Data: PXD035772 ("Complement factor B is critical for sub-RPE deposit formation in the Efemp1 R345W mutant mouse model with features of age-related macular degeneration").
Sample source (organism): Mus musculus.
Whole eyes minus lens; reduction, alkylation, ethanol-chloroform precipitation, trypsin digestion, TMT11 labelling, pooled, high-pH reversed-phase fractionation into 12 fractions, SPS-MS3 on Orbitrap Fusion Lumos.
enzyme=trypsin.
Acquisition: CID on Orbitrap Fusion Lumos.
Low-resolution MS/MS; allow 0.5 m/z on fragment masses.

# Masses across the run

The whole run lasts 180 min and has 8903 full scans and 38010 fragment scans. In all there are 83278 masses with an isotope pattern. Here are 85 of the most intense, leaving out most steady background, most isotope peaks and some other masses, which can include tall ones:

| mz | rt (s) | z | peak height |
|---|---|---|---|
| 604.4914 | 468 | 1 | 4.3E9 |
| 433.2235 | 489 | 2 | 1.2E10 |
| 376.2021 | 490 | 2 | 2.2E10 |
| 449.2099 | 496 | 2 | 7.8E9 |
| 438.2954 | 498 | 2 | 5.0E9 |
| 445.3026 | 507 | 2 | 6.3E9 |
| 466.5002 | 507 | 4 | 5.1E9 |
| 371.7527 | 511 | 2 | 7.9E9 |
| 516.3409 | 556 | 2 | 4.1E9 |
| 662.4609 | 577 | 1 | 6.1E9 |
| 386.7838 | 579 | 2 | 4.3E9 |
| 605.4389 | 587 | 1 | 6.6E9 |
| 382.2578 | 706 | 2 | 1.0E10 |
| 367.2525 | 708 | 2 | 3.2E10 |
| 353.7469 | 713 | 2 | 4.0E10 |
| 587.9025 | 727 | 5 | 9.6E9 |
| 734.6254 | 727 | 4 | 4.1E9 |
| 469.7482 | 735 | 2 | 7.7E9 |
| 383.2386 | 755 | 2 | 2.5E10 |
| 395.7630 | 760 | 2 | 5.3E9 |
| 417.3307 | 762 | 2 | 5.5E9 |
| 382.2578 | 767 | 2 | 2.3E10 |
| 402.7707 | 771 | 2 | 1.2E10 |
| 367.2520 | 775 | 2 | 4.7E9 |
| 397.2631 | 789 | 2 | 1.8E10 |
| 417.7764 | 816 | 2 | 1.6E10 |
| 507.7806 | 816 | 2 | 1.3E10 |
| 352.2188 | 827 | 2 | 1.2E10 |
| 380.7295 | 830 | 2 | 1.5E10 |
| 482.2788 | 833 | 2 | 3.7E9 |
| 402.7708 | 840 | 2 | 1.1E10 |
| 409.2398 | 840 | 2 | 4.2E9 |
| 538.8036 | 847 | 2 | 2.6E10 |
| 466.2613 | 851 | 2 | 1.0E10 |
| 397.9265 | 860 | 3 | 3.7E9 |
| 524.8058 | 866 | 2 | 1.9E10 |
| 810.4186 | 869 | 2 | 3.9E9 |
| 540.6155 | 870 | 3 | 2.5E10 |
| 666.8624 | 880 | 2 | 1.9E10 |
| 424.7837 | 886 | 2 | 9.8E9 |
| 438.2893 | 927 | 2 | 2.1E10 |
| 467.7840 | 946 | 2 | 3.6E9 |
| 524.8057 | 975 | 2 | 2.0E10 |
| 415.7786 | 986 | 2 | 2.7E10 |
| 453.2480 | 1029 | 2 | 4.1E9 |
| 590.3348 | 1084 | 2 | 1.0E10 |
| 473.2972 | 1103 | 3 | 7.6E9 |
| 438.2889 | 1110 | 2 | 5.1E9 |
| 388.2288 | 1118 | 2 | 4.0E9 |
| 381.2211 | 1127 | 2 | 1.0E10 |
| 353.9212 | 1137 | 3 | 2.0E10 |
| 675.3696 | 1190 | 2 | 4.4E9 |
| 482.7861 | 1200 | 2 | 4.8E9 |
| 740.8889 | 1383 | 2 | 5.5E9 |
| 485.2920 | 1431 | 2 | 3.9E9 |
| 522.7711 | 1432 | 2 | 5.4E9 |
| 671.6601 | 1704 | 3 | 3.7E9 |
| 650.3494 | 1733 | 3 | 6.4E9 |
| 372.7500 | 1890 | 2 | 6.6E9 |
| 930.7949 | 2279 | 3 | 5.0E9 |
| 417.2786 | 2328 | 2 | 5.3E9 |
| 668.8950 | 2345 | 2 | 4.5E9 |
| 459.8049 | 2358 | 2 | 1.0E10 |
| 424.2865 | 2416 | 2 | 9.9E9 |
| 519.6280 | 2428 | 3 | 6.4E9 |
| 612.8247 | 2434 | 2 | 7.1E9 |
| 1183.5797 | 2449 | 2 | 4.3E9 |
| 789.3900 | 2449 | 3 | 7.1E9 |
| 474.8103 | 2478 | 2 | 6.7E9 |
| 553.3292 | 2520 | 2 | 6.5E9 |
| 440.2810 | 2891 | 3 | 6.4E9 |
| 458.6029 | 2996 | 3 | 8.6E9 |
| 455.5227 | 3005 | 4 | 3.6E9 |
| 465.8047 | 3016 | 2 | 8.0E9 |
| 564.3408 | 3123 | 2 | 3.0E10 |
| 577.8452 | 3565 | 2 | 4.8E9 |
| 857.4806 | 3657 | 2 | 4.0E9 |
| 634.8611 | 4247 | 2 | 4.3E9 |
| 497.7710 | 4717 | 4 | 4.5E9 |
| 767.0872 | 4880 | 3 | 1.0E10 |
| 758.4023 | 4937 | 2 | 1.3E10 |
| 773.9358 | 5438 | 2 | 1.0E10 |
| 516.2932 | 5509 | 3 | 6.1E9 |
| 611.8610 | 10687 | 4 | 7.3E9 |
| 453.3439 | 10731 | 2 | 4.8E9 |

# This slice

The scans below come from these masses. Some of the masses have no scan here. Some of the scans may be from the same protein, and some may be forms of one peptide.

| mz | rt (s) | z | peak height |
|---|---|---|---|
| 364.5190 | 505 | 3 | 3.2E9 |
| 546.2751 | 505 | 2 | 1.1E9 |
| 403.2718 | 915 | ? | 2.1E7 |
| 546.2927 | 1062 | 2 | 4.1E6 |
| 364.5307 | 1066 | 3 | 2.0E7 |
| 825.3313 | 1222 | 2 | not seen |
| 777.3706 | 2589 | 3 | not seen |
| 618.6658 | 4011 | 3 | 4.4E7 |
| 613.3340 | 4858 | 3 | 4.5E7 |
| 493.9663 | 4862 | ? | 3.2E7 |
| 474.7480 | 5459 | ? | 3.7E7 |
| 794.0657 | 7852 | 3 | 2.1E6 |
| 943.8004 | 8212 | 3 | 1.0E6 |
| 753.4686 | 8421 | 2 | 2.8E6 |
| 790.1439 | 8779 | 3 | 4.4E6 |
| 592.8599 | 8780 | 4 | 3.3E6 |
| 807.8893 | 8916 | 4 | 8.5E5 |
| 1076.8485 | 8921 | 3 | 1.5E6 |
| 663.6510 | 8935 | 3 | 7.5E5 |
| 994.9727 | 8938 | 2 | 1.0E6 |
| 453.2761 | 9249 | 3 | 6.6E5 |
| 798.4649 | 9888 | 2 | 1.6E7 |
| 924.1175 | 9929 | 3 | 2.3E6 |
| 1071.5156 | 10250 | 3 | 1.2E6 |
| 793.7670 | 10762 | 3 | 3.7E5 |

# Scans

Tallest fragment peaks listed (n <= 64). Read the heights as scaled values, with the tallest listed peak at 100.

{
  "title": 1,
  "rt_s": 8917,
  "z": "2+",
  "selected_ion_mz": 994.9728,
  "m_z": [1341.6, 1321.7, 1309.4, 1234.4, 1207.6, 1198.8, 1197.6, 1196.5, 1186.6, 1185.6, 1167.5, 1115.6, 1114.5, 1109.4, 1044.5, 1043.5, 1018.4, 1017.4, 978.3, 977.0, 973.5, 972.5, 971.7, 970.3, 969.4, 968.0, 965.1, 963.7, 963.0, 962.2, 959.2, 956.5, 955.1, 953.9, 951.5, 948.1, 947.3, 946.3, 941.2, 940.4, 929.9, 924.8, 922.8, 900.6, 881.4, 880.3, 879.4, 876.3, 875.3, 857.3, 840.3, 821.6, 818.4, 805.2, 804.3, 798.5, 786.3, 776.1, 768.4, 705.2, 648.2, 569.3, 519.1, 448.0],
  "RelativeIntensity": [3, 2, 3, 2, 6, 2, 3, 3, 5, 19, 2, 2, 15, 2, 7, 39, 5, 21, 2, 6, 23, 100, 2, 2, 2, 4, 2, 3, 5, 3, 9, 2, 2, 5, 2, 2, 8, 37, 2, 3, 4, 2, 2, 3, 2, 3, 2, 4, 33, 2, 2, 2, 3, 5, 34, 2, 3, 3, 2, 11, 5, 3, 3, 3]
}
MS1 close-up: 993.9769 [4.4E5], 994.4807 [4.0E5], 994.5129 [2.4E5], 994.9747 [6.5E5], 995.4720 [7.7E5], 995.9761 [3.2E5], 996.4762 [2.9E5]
Best match: (+42.01)-M(+15.99)EEAEGVAAAPGPASGLAFR
How sure: 99%
Ion assignments: y(10) (972.5) | y(11) (1043.5) | b(9) (946.3) | b(7) (804.3) | b(8) (875.3) | y(10) isotope (973.5) | b(10) (1017.4) | y(13) (1185.6) | y(12) (1114.5) | b(6) (705.2) | b(9) isotope (947.3) | y(11) isotope (1044.5) | y(13) isotope (1186.6) | b(5) (648.2) | b(7) isotope (805.2) | b(10) isotope (1018.4) | b(8) isotope (876.3) | b(3) (448.0) | y(15) (1341.6) | b(7)-H2O (786.3) | b(4) (519.1) | y(19)(2+) (900.6) | y(8) (818.4) | y(12) isotope (1115.6) | b(8)-H2O (857.3)

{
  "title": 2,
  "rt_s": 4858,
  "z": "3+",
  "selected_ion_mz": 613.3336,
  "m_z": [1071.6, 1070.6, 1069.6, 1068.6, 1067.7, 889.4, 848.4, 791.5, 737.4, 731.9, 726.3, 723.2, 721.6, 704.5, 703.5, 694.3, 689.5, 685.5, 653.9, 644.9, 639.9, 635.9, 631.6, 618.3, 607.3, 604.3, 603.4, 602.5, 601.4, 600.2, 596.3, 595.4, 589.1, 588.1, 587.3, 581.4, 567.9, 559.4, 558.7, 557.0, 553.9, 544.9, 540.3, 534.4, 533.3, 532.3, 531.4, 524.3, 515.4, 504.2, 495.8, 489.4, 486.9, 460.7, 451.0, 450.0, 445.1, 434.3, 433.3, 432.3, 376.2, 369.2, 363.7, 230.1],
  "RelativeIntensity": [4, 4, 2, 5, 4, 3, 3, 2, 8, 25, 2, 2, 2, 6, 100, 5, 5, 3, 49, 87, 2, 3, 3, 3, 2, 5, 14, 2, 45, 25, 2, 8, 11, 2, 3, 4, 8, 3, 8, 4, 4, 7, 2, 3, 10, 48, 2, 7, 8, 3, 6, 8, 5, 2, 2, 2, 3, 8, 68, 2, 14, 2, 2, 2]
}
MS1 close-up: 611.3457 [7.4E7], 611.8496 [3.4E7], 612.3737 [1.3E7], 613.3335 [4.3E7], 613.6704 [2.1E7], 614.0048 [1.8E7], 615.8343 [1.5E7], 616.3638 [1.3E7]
Best match: (+229.16)-DHIMYTGSTAVGK(+229.16)
How sure: 99%
Ion assignments: b(11)(2+) (703.5) | b(10)-H2O(2+) (644.9) | y(2) (433.3) | b(10)(2+) (653.9) | y(3) (532.3) | b(12)(2+) (731.9) | y(1) (376.2) | y(4) (603.4) | y(3) isotope (533.3) | y(2) isotope (434.3) | b(8)(2+) (567.9) | b(7)-H2O(2+) or y(3)-NH3 (515.4) | b(3) (595.4) | b(7)(2+) (524.3) | b(6)(2+) (495.8) | y(4) isotope (604.3) | y(9)(2+) (557.0) | b(5) (889.4) | y(7) (848.4) | b(9)(2+) (618.3) | b(3) isotope (596.3) | y(6) (791.5)

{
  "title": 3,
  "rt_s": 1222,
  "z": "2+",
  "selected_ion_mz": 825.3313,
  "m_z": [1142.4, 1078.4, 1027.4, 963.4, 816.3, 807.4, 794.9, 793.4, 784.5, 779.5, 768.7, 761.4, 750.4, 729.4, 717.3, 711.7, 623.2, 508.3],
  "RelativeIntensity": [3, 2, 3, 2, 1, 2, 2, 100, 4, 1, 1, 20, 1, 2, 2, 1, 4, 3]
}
Best match: (+229.16)-YDC(+57.02)PM(+15.99)DNSSC(+57.02)R
How sure: 60%
Ion assignments: y(5) (623.2) | b(2) (508.3) | y(9) (1142.4) | b(6) (1027.4)

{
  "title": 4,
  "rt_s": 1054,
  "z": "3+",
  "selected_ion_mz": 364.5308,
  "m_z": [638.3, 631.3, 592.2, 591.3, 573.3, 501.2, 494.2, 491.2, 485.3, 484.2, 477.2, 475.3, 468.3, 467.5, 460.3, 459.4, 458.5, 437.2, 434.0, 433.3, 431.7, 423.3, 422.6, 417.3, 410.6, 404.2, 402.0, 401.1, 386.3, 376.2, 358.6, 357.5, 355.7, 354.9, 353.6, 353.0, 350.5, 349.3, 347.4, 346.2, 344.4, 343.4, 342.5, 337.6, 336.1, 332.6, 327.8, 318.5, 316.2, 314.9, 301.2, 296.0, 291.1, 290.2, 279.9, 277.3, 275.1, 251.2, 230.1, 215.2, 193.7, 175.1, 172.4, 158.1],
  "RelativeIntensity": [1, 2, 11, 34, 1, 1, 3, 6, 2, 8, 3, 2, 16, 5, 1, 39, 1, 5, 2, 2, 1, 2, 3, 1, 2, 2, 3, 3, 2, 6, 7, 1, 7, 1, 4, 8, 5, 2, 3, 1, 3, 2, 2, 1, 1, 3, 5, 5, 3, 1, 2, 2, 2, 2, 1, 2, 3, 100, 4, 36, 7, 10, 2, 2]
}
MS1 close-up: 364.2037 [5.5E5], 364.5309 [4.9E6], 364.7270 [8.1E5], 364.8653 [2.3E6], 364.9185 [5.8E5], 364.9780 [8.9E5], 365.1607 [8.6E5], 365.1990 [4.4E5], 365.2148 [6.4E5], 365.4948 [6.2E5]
Best match: (+229.16)-RDPGFDR
How sure: 99%
Ion assignments: b(2)(2+) (251.2) | b(6)(2+) (459.4) | y(5) (591.3) | y(5) isotope (592.2) | y(1) (175.1) | y(3) (437.2) | y(6)(2+) (353.6) | y(4) (494.2)

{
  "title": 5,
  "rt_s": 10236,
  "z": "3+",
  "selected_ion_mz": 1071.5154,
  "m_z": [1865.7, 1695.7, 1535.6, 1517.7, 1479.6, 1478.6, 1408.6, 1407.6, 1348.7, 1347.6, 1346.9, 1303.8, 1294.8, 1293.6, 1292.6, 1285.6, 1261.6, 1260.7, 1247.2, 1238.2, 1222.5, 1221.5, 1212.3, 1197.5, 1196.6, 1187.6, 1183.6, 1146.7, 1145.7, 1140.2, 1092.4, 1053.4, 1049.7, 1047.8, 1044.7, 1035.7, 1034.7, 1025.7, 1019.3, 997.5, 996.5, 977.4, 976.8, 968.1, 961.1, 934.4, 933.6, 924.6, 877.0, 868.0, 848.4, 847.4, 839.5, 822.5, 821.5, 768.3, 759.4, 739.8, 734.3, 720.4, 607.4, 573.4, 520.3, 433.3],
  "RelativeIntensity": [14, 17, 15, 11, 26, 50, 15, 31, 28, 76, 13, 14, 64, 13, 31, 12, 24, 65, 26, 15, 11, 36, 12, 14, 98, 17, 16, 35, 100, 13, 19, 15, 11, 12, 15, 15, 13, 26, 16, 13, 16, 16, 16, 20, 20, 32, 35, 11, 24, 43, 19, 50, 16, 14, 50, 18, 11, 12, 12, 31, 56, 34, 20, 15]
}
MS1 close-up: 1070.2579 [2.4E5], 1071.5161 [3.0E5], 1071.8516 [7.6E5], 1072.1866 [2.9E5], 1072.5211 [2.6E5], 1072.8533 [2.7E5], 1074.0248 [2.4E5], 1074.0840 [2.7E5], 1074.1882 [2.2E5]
Best match: (+229.16)-EEDMLSGTEADAGC(+57.02)GLSDPNLTLSSGK(+229.16)
How sure: 99%
Ion assignments: y(9) (1145.7) | b(21)(2+) (1196.6) | y(11) (1347.6) | y(10) (1260.7) | b(23)-H2O(2+) (1294.8) | y(4) (607.4) | y(6) (821.5) | b(12) (1478.6) | b(5) (847.4) | y(15)(2+) (868.0) | b(9) (1221.5) | b(16)(2+) (933.6) | y(9) isotope (1146.7) | y(9)(2+) (573.4) | b(11) (1407.6) | b(10) (1292.6) | y(5) (720.4) | y(11) isotope (1348.7) | b(22)(2+) (1247.2) | b(18)-H2O(2+) (1025.7) | b(12) isotope (1479.6) | y(10) isotope (1261.6) | b(15)(2+) (877.0) | y(17)(2+) (961.1) | b(17)-H2O(2+) (968.1) | y(3) (520.3) | b(8) (1092.4) | b(13)(2+) (768.3) | b(14) (1695.7) | b(21)-H2O(2+) (1187.6) | y(18)(2+) (996.5) | b(17)(2+) (976.8) | y(14)(2+) or b(14)-H2O(2+) (839.5) | y(22)(2+) (1183.6) | b(22)-H2O(2+) (1238.2) | y(2) (433.3) | b(13) (1535.6) | b(11) isotope (1408.6) | y(6) isotope (822.5) | b(23)(2+) (1303.8) | b(16) (1865.7) | b(10) isotope (1293.6) | y(21)(2+) or b(20)(2+) (1140.2) | b(18)(2+) (1034.7) | b(4) (734.3) | b(12)(2+) (739.8) | y(13)(2+) or b(13)-H2O(2+) (759.4) | y(13) or b(13)-H2O (1517.7) | b(16)-H2O(2+) (924.6) | b(9) isotope (1222.5)

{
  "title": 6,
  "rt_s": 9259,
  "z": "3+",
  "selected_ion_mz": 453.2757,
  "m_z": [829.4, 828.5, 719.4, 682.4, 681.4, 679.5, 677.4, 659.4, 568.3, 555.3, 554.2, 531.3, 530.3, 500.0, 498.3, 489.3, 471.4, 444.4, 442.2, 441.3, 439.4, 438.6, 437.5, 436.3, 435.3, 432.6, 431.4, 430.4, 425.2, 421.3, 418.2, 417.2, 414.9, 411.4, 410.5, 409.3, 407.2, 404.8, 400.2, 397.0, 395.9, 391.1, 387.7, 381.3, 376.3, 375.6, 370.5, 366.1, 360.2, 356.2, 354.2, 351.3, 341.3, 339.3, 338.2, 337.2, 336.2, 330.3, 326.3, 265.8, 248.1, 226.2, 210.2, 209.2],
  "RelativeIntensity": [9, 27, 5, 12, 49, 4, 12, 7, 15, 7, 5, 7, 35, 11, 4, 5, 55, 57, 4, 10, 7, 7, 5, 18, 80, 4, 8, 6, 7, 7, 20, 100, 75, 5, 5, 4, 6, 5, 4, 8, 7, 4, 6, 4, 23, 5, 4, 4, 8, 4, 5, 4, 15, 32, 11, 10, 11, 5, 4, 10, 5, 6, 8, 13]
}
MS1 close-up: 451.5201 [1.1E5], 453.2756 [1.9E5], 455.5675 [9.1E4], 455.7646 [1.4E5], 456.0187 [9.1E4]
Best match: (+229.16)-VAPALFIGNAR
How sure: 99%
Ion assignments: y(4) (417.2) | b(6)(2+) (414.9) | b(7)(2+) (471.4) | b(5) (681.4) | y(5) (530.3) | y(6)(2+) (339.3) | b(6) (828.5) | y(4) isotope (418.2) | b(4) (568.3) | b(5)(2+) (341.3) | y(4)(2+) (209.2) | y(6) (677.4) | b(5) isotope (682.4) | b(8)(2+) (500.0) | y(5)(2+) (265.8) | b(6) isotope (829.4) | y(8)(2+) (431.4) | y(3) (360.2) | y(7)(2+) (395.9) | y(5) isotope (531.3)

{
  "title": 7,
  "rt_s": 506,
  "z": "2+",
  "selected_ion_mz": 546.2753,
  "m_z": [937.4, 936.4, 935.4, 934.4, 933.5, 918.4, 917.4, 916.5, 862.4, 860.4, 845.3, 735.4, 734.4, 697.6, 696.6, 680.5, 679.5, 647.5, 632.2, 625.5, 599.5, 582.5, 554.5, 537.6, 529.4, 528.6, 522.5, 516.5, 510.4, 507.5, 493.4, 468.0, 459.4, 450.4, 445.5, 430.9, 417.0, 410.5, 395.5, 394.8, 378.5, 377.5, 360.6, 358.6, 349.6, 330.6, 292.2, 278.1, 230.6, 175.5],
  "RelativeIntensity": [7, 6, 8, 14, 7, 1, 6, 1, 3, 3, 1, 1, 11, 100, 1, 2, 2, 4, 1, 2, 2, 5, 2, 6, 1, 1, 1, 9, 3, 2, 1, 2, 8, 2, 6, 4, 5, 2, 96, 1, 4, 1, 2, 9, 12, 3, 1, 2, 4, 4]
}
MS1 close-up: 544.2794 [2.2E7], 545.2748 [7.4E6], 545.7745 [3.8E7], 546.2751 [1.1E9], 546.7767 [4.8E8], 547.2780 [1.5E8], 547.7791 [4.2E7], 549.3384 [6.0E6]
Best match: (+229.16)-QSHDYGR
How sure: 99%
Ion assignments: b(4) (697.6) | y(3) (395.5) | b(4)(2+) (349.6) | y(6) (734.4) | b(1) (358.6) | b(6)(2+) (459.4) | b(2) (445.5) | precursor-H2O(2+) (537.6) | b(6) (917.4) | b(3) (582.5) | y(1) (175.5) | y(5) (647.5) | y(4) (510.4) | a(1) (330.6) | b(5) (860.4) | y(6) isotope (735.4) | b(6) isotope (918.4)

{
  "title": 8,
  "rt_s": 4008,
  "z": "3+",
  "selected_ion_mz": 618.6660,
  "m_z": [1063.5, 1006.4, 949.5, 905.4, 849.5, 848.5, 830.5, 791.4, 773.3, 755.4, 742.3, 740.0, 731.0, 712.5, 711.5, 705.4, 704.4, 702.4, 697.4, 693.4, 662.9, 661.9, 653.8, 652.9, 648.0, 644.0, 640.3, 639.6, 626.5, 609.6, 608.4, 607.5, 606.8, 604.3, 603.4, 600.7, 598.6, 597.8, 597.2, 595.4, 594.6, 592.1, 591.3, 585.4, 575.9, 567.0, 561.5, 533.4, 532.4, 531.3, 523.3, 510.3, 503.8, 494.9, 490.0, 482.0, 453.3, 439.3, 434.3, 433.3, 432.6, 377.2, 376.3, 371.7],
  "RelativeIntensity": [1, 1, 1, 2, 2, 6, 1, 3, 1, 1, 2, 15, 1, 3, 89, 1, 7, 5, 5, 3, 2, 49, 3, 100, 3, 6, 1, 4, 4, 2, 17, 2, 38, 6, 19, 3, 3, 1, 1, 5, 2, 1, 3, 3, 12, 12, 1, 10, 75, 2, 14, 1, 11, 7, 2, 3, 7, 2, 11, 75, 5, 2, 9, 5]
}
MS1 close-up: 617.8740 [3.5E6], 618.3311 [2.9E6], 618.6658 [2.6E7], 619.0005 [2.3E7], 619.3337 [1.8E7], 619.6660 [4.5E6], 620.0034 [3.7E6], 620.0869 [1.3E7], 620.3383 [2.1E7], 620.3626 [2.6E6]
Relative to scan 2, the neutral mass is about 16.00 Da heavier. The peaks in common include that scan's b(3), y(1), y(2), y(3), y(4), y(6) and y(7). Moved by the same mass, divided by the ion's charge: scan 2's b(6)(2+) to 503.8, b(8)(2+) to 575.9, b(9)(2+) to 626.5, b(10)(2+) to 661.9, b(11)(2+) to 711.5.
Best match: (+229.16)-DHIM(+15.99)YTGSTAVGK(+229.16)
How sure: 98%
Ion assignments: b(10)-H2O(2+) (652.9) | b(11)(2+) (711.5) | y(2) (433.3) | y(3) (532.4) | b(10)(2+) (661.9) | y(4) (603.4) | b(12)(2+) (740.0) | b(7)-H2O(2+) (523.3) | b(8)(2+) (575.9) | b(8)-H2O(2+) (567.0) | y(2) isotope (434.3) | b(6)(2+) (503.8) | y(3) isotope (533.4) | y(1) (376.3) | b(5)(2+) (453.3) | y(5) (704.4) | y(4) isotope (604.3) | y(7) (848.5) | b(3) (595.4) | b(4)(2+) (371.7) | b(9)(2+) (626.5) | y(4)-H2O (585.4) | y(6) (791.4) | b(4) (742.3) | y(7) isotope (849.5) | y(1) isotope (377.2) | y(5) isotope (705.4) | y(8) (949.5) | b(7) (1063.5)

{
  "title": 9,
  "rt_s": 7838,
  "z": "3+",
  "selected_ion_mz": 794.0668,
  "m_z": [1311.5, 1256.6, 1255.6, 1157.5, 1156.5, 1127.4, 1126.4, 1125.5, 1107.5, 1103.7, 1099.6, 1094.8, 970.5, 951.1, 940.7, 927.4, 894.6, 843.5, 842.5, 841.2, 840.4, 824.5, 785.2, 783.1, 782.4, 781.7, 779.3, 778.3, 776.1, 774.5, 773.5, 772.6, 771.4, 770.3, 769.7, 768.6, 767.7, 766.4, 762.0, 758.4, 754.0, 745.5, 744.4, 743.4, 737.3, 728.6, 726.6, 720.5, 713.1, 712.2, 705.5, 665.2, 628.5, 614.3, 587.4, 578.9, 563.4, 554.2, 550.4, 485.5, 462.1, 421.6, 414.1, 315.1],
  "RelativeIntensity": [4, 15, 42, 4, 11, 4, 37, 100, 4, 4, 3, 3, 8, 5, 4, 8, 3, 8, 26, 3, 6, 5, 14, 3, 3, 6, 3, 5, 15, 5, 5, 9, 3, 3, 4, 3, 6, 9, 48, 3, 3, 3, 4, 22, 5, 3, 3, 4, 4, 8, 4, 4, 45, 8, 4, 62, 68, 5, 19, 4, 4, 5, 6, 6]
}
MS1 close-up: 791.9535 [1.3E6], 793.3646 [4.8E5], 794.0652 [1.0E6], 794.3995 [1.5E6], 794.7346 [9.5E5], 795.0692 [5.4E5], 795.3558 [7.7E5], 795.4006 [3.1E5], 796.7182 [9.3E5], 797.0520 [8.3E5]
Best match: (+229.16)-DIEGVVQEGVPTSQSYSEAR
How sure: 99%
Ion assignments: y(10) (1125.5) | y(10)(2+) (563.4) | b(9)(2+) (578.9) | b(13)-H2O(2+) (762.0) | b(10)(2+) (628.5) | b(10) (1255.6) | y(10) isotope (1126.4) | b(6) (842.5) | b(5) (743.4) | b(8)(2+) (550.4) | b(10) isotope (1256.6) | b(9) (1156.5) | b(6) isotope (843.5) | b(7) (970.5) | y(6) (712.2) | y(8) (927.4) | y(7) (840.4) | b(6)-H2O (824.5) | y(10)-H2O (1107.5) | b(9) isotope (1157.5) | y(4) (462.1) | y(6) isotope (713.1) | b(5) isotope (744.4) | b(19)(2+) (1103.7) | b(3) (587.4) | b(8) (1099.6) | y(7) isotope (841.2)

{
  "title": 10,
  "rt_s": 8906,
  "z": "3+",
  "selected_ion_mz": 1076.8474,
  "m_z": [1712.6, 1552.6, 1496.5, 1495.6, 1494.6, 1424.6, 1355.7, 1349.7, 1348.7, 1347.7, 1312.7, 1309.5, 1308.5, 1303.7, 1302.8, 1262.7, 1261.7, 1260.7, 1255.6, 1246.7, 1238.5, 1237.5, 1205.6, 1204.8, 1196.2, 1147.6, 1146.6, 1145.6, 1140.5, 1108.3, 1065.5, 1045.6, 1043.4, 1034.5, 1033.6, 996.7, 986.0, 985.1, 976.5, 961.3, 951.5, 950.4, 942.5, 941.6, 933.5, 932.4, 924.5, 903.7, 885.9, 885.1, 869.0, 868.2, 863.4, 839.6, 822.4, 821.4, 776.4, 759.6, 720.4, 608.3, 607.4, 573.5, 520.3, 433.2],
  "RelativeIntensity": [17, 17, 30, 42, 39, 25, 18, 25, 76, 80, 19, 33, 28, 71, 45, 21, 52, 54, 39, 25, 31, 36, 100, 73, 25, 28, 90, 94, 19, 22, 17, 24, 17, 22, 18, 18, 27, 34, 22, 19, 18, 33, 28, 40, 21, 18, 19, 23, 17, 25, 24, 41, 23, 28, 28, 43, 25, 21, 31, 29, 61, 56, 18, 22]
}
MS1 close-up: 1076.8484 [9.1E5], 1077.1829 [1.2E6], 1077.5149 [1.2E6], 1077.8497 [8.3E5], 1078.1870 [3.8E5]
Compared with scan 5, this peptide measures about 16.00 Da heavier. The peaks in common include scan 5's y(6), y(9), y(9)(2+), y(10), y(11), y(15)(2+), y(17)(2+) and y(18)(2+). Shifted by that mass: scan 5's b(5) to 863.4, b(8) to 1108.3, b(9) to 1237.5, b(10) to 1308.5, b(12) to 1494.6.
Best match: (+229.16)-EEDM(+15.99)LSGTEADAGC(+57.02)GLSDPNLTLSSGK(+229.16)
How sure: 99%
Ion assignments: y(9) (1145.6) | y(11) (1347.7) | y(11) isotope (1348.7) | b(21)(2+) (1204.8) | y(4) (607.4) | y(9)(2+) (573.5) | y(10) (1260.7) | y(10) isotope (1261.7) | b(23)-H2O(2+) (1302.8) | y(6) (821.4) | b(12) isotope (1495.6) | y(15)(2+) (868.2) | b(16)(2+) (941.6) | b(12) (1494.6) | b(9) (1237.5) | b(17)(2+) (985.1) | b(6) (950.4) | y(5) (720.4) | b(9) isotope (1238.5) | y(4) isotope (608.3) | y(14)(2+) (839.6) | b(10) (1308.5) | y(6) isotope (822.4) | b(15)(2+) (885.1) | b(13)(2+) (776.4) | y(16)(2+) (903.7) | b(5) (863.4) | y(2) (433.2) | b(8) (1108.3) | y(13)(2+) (759.6) | y(17)(2+) (961.3) | y(21)(2+) (1140.5) | y(18)(2+) (996.7) | b(18)-H2O(2+) (1033.6) | y(3) (520.3) | b(6) isotope (951.5) | b(16)-H2O(2+) or b(6)-H2O (932.4)

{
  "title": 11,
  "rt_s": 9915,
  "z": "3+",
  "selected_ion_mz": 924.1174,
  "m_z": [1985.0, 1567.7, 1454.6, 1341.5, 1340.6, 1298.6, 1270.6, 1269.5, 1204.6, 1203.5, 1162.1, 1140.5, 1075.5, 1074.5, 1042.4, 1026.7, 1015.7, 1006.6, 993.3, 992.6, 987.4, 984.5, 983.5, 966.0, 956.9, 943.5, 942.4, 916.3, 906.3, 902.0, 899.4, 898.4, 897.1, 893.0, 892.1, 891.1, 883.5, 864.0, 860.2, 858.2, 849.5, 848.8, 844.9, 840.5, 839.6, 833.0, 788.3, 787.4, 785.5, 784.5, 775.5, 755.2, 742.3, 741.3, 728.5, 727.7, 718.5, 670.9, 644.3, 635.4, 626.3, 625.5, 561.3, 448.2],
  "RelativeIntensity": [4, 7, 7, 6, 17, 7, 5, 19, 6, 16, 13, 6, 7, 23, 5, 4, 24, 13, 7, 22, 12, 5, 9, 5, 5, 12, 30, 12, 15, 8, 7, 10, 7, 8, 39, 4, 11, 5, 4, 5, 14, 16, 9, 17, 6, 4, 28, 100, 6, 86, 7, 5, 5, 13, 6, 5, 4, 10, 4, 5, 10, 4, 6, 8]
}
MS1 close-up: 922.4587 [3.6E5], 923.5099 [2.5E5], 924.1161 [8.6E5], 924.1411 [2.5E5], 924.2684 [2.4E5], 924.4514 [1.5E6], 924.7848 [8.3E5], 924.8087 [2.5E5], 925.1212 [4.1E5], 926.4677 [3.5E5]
Best match: (+229.16)-LGPQDSDPTEANLESAEPELC(+57.02)IR
How sure: 99%
Ion assignments: y(6) (787.4) | b(13)(2+) (784.5) | b(15)(2+) (892.1) | b(7) (942.4) | y(6) isotope (788.3) | y(18)(2+) (1015.7) | y(9) (1074.5) | b(17)(2+) (992.6) | b(10) (1269.5) | b(11) (1340.6) | b(14)(2+) (848.8) | y(10) (1203.5) | y(16)-NH3(2+) or y(16)-H2O(2+) (906.3) | b(20)(2+) (1162.1) | y(8) (987.4) | y(7) (916.3) | b(7) isotope (943.5) | b(15)-H2O(2+) (883.5) | b(11)(2+) (670.9) | y(7)-H2O (898.4) | b(17)-H2O(2+) (983.5) | y(3) (448.2) | b(12) (1454.6) | b(13)-H2O(2+) (775.5) | y(9) isotope (1075.5) | b(13) (1567.7) | b(11) isotope (1341.5) | y(10) isotope (1204.6) | b(9) (1140.5) | y(4) (561.3) | b(10) isotope (1270.6)

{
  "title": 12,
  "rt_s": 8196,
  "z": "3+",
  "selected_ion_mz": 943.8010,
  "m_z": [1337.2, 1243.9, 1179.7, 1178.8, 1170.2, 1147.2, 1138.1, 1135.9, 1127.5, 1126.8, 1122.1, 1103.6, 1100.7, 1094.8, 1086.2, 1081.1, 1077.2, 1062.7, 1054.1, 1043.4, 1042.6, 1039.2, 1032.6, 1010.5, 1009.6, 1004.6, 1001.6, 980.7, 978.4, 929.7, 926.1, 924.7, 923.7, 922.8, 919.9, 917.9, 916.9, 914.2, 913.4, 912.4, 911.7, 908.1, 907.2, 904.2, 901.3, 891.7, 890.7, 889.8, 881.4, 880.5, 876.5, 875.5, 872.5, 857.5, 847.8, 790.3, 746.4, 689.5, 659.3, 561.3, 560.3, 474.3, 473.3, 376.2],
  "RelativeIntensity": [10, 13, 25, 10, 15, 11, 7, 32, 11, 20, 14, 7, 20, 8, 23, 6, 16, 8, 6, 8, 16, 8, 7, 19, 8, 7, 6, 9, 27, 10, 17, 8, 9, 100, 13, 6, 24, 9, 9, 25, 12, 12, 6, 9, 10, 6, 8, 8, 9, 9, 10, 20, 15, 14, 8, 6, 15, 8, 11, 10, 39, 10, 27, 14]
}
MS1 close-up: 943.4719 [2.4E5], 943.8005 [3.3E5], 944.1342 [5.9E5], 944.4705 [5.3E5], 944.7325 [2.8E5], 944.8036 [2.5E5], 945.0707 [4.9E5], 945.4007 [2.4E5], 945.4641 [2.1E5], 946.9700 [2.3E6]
Best match: (+229.16)-DRFGLEGDEESTM(+15.99)LEESVSPK(+229.16)
How sure: 99%
Ion assignments: y(3) (560.3) | b(18)(2+) (1135.9) | b(15)(2+) (978.4) | y(2) (473.3) | b(17)(2+) (1086.2) | y(6) (875.5) | b(16)(2+) (1042.6) | y(5) (746.4) | b(19)-H2O(2+) (1170.2) | y(1) (376.2) | y(4) (659.3) | y(3) isotope (561.3) | y(6) isotope (876.5) | b(10)(2+) (689.5) | y(17)-H2O(2+) (1054.1)

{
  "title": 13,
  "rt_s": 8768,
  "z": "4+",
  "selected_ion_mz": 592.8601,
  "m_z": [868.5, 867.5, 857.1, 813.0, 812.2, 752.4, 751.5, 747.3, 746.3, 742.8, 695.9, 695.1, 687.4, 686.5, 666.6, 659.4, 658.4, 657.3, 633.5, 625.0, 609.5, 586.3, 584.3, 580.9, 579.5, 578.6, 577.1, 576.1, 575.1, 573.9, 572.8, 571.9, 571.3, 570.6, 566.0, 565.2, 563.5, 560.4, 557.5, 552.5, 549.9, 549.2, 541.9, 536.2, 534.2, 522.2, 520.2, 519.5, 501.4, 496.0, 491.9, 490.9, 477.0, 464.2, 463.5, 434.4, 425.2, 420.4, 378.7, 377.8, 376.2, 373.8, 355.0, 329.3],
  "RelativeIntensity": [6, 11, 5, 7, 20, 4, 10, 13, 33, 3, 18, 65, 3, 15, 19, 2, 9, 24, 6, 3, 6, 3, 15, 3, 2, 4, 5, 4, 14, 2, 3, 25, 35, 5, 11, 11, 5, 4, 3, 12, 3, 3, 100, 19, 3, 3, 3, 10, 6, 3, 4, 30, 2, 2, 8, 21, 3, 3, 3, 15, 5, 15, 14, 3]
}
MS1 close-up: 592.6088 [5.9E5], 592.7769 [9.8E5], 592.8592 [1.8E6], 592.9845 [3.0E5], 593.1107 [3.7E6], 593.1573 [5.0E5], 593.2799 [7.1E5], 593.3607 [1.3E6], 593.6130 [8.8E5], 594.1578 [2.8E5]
Best match: (+229.16)-SLGVAPLLGNNK(+229.16)PDASK(+229.16)
How sure: 99%
Ion assignments: y(9)(2+) (695.1) | y(12)(3+) (571.3) | y(5) (746.3) | b(8)(2+) (490.9) | b(5) (657.3) | b(12)(2+) (812.2) | y(8)(2+) (666.6) | y(5)(2+) (373.8) | y(5) isotope (747.3) | y(6)(2+) (552.5) | b(7) (867.5) | y(10)(2+) (751.5) | b(9)(2+) (519.5) | b(5) isotope (658.4) | b(7) isotope (868.5) | y(1) (376.2) | b(4) (586.3) | y(3) (534.2)

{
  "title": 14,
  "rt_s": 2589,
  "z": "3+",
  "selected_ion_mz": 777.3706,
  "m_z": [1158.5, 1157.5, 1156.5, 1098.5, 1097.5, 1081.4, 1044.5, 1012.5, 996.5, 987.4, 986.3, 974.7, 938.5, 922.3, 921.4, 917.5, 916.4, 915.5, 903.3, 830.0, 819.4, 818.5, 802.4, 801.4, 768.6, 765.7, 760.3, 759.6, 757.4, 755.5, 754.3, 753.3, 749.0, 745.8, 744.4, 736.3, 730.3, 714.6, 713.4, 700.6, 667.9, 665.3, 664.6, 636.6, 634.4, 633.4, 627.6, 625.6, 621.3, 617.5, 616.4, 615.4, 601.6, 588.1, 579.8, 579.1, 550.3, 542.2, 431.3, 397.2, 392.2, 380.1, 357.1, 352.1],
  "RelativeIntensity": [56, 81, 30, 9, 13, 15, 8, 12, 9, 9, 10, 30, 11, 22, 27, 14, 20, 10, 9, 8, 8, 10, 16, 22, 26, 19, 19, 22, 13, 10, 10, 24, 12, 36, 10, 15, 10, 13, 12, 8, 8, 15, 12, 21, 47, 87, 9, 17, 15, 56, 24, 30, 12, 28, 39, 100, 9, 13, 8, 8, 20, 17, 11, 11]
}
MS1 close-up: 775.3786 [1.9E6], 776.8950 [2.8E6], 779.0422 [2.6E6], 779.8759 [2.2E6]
Best match: no confident match

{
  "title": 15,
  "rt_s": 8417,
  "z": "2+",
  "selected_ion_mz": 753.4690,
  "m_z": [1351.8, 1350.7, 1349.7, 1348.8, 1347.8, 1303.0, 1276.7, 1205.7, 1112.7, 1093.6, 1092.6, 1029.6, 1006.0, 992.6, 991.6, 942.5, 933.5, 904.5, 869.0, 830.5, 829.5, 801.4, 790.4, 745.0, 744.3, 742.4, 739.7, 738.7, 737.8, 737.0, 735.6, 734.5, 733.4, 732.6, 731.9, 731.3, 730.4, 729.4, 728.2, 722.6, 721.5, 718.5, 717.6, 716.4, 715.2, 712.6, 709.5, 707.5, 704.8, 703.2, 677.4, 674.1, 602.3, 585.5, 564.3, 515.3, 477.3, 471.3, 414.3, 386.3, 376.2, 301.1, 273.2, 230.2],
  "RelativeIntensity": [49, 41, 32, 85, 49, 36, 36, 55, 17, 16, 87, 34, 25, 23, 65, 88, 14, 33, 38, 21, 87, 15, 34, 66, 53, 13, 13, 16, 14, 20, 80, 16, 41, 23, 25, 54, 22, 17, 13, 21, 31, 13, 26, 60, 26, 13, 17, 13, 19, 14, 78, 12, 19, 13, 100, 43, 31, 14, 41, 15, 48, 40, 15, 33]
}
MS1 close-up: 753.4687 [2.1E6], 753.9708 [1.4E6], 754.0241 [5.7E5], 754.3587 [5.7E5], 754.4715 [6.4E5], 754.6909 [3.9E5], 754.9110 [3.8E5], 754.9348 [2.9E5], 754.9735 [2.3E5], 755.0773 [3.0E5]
Best match: (+229.16)-ALTSNLLSTK(+229.16)
How sure: 99%
Ion assignments: y(3) (564.3) | b(7) (942.5) | y(8) (1092.6) | b(6) (829.5) | y(4) (677.4) | y(7) (991.6) | b(5) (716.4) | y(9) (1205.7) | precursor-H2O(2+) (744.3) | y(1) (376.2) | b(3) (515.3) | b(2) (414.3) | b(1) (301.1) | y(5) (790.4) | b(8) (1029.6) | y(6) (904.5) | y(2) (477.3) | b(5) isotope (717.6) | y(7) isotope (992.6) | b(6) isotope (830.5) | b(4) (602.3) | b(9)-H2O (1112.7) | y(8) isotope (1093.6) | a(6) (801.4) | a(1) (273.2) | a(2) (386.3)

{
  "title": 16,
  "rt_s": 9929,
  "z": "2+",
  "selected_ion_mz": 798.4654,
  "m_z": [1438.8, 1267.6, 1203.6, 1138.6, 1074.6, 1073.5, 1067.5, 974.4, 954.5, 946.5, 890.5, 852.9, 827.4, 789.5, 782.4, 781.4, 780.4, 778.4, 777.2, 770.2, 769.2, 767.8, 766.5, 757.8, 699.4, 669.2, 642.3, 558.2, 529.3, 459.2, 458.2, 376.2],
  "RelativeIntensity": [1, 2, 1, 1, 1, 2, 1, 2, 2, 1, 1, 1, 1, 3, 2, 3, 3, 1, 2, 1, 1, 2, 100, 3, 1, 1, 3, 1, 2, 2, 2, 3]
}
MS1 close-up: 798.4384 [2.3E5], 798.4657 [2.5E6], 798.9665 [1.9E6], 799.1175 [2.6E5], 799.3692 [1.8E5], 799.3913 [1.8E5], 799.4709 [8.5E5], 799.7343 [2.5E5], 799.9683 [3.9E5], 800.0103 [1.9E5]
Best match: (+229.16)-VEALGQFVM(+15.99)K(+229.16)
How sure: 90%
Ion assignments: precursor-H2O(2+) (789.5) | b(4) (642.3) | y(1) (376.2) | b(8) (1073.5) | y(6) (954.5) | b(3) (529.3) | b(7) (974.4) | b(8) isotope (1074.6) | b(5) (699.4) | b(6) (827.4)

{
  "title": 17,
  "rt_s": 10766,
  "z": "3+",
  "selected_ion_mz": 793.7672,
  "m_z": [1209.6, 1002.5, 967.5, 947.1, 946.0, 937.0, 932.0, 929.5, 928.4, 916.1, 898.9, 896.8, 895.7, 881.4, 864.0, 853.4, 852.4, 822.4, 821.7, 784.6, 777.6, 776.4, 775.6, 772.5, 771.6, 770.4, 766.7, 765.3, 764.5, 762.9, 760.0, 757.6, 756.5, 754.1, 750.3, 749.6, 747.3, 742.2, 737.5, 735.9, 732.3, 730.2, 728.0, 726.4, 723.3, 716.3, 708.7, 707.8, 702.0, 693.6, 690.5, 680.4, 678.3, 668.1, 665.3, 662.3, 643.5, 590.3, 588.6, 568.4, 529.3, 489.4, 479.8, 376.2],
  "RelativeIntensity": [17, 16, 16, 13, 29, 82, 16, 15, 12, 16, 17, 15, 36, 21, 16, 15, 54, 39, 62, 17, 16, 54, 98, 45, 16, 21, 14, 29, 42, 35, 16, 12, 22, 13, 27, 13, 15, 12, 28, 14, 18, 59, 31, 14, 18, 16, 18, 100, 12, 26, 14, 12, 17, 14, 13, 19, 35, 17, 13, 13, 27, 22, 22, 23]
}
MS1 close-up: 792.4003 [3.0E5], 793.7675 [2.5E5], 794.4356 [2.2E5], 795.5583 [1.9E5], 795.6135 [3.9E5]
Best match: (+229.16)-YEEVAHVLDEIDFTIK(+229.16)
How sure: 99%
Ion assignments: b(10)(2+) (707.8) | b(14)-H2O(2+) (937.0) | y(5) (852.4) | b(11)(2+) (764.5) | b(12)(2+) (822.4) | b(13)(2+) (895.7) | b(9)(2+) (643.5) | b(14)(2+) (946.0) | y(4) (737.5) | b(4) (750.3) | b(7)(2+) (529.3) | y(1) (376.2) | y(2) (489.4) | b(6)(2+) (479.8) | b(4)-H2O (732.3) | y(8) (1209.6) | y(3) (590.3) | b(15)(2+) (1002.5) | y(14)(2+) (929.5) | y(5) isotope (853.4)

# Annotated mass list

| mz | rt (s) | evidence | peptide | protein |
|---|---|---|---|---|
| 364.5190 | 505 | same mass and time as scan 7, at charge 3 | (+229.16)-QSHDYGR | Aldh3a1 |
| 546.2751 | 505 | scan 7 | (+229.16)-QSHDYGR | Aldh3a1 |
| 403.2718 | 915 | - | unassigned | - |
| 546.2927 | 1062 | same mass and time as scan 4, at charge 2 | (+229.16)-RDPGFDR | Pi4k2a |
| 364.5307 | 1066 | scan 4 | (+229.16)-RDPGFDR | Pi4k2a |
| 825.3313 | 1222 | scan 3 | (+229.16)-YDC(+57.02)PM(+15.99)DNSSC(+57.02)R (uncertain) | Pi4k2a, if the peptide is right |
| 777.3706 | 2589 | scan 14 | unassigned | - |
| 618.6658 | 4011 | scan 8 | (+229.16)-DHIM(+15.99)YTGSTAVGK(+229.16) | Aldh3a1 |
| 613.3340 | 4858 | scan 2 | (+229.16)-DHIMYTGSTAVGK(+229.16) | Aldh3a1 |
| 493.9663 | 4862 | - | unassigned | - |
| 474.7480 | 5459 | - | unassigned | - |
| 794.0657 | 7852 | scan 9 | (+229.16)-DIEGVVQEGVPTSQSYSEAR | Syne2 |
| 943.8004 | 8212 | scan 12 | (+229.16)-DRFGLEGDEESTM(+15.99)LEESVSPK(+229.16) | Tln2 |
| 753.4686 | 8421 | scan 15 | (+229.16)-ALTSNLLSTK(+229.16) | Syne2 |
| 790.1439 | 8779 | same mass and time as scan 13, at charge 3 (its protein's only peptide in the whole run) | (+229.16)-SLGVAPLLGNNK(+229.16)PDASK(+229.16) | Mia3 (rests on one peptide) |
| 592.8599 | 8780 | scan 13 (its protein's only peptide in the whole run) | (+229.16)-SLGVAPLLGNNK(+229.16)PDASK(+229.16) | Mia3 (rests on one peptide) |
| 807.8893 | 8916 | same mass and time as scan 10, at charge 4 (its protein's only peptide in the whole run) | (+229.16)-EEDM(+15.99)LSGTEADAGC(+57.02)GLSDPNLTLSSGK(+229.16) | Lrrc47 (rests on one peptide) |
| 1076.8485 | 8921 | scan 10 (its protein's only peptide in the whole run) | (+229.16)-EEDM(+15.99)LSGTEADAGC(+57.02)GLSDPNLTLSSGK(+229.16) | Lrrc47 (rests on one peptide) |
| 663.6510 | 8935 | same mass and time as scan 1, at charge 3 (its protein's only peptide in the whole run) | (+42.01)-M(+15.99)EEAEGVAAAPGPASGLAFR | Retreg3 (rests on one peptide) |
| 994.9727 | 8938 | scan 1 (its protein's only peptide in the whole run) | (+42.01)-M(+15.99)EEAEGVAAAPGPASGLAFR | Retreg3 (rests on one peptide) |
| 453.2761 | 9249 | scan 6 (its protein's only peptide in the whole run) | (+229.16)-VAPALFIGNAR | Dusp28 (rests on one peptide) |
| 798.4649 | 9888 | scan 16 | (+229.16)-VEALGQFVM(+15.99)K(+229.16) | Gnb5 |
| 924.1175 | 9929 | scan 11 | (+229.16)-LGPQDSDPTEANLESAEPELC(+57.02)IR | Inf2 |
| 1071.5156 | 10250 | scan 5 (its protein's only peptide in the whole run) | (+229.16)-EEDMLSGTEADAGC(+57.02)GLSDPNLTLSSGK(+229.16) | Lrrc47 (rests on one peptide) |
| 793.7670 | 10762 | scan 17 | (+229.16)-YEEVAHVLDEIDFTIK(+229.16) | Aldh3a1 |

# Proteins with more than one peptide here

- Scans 2, 7, 8 and 17: 3 peptides of Aldehyde dehydrogenase, dimeric NADP-preferring (Aldh3a1, P47739). These scans cover residues 61-76, 182-194 and 278-284 of its 453 residues.
- Scans 9 and 15: 2 peptides of Nesprin-2 (Syne2, Q6ZWQ0). These scans cover residues 403-422 and 3396-3405 of its 6874 residues.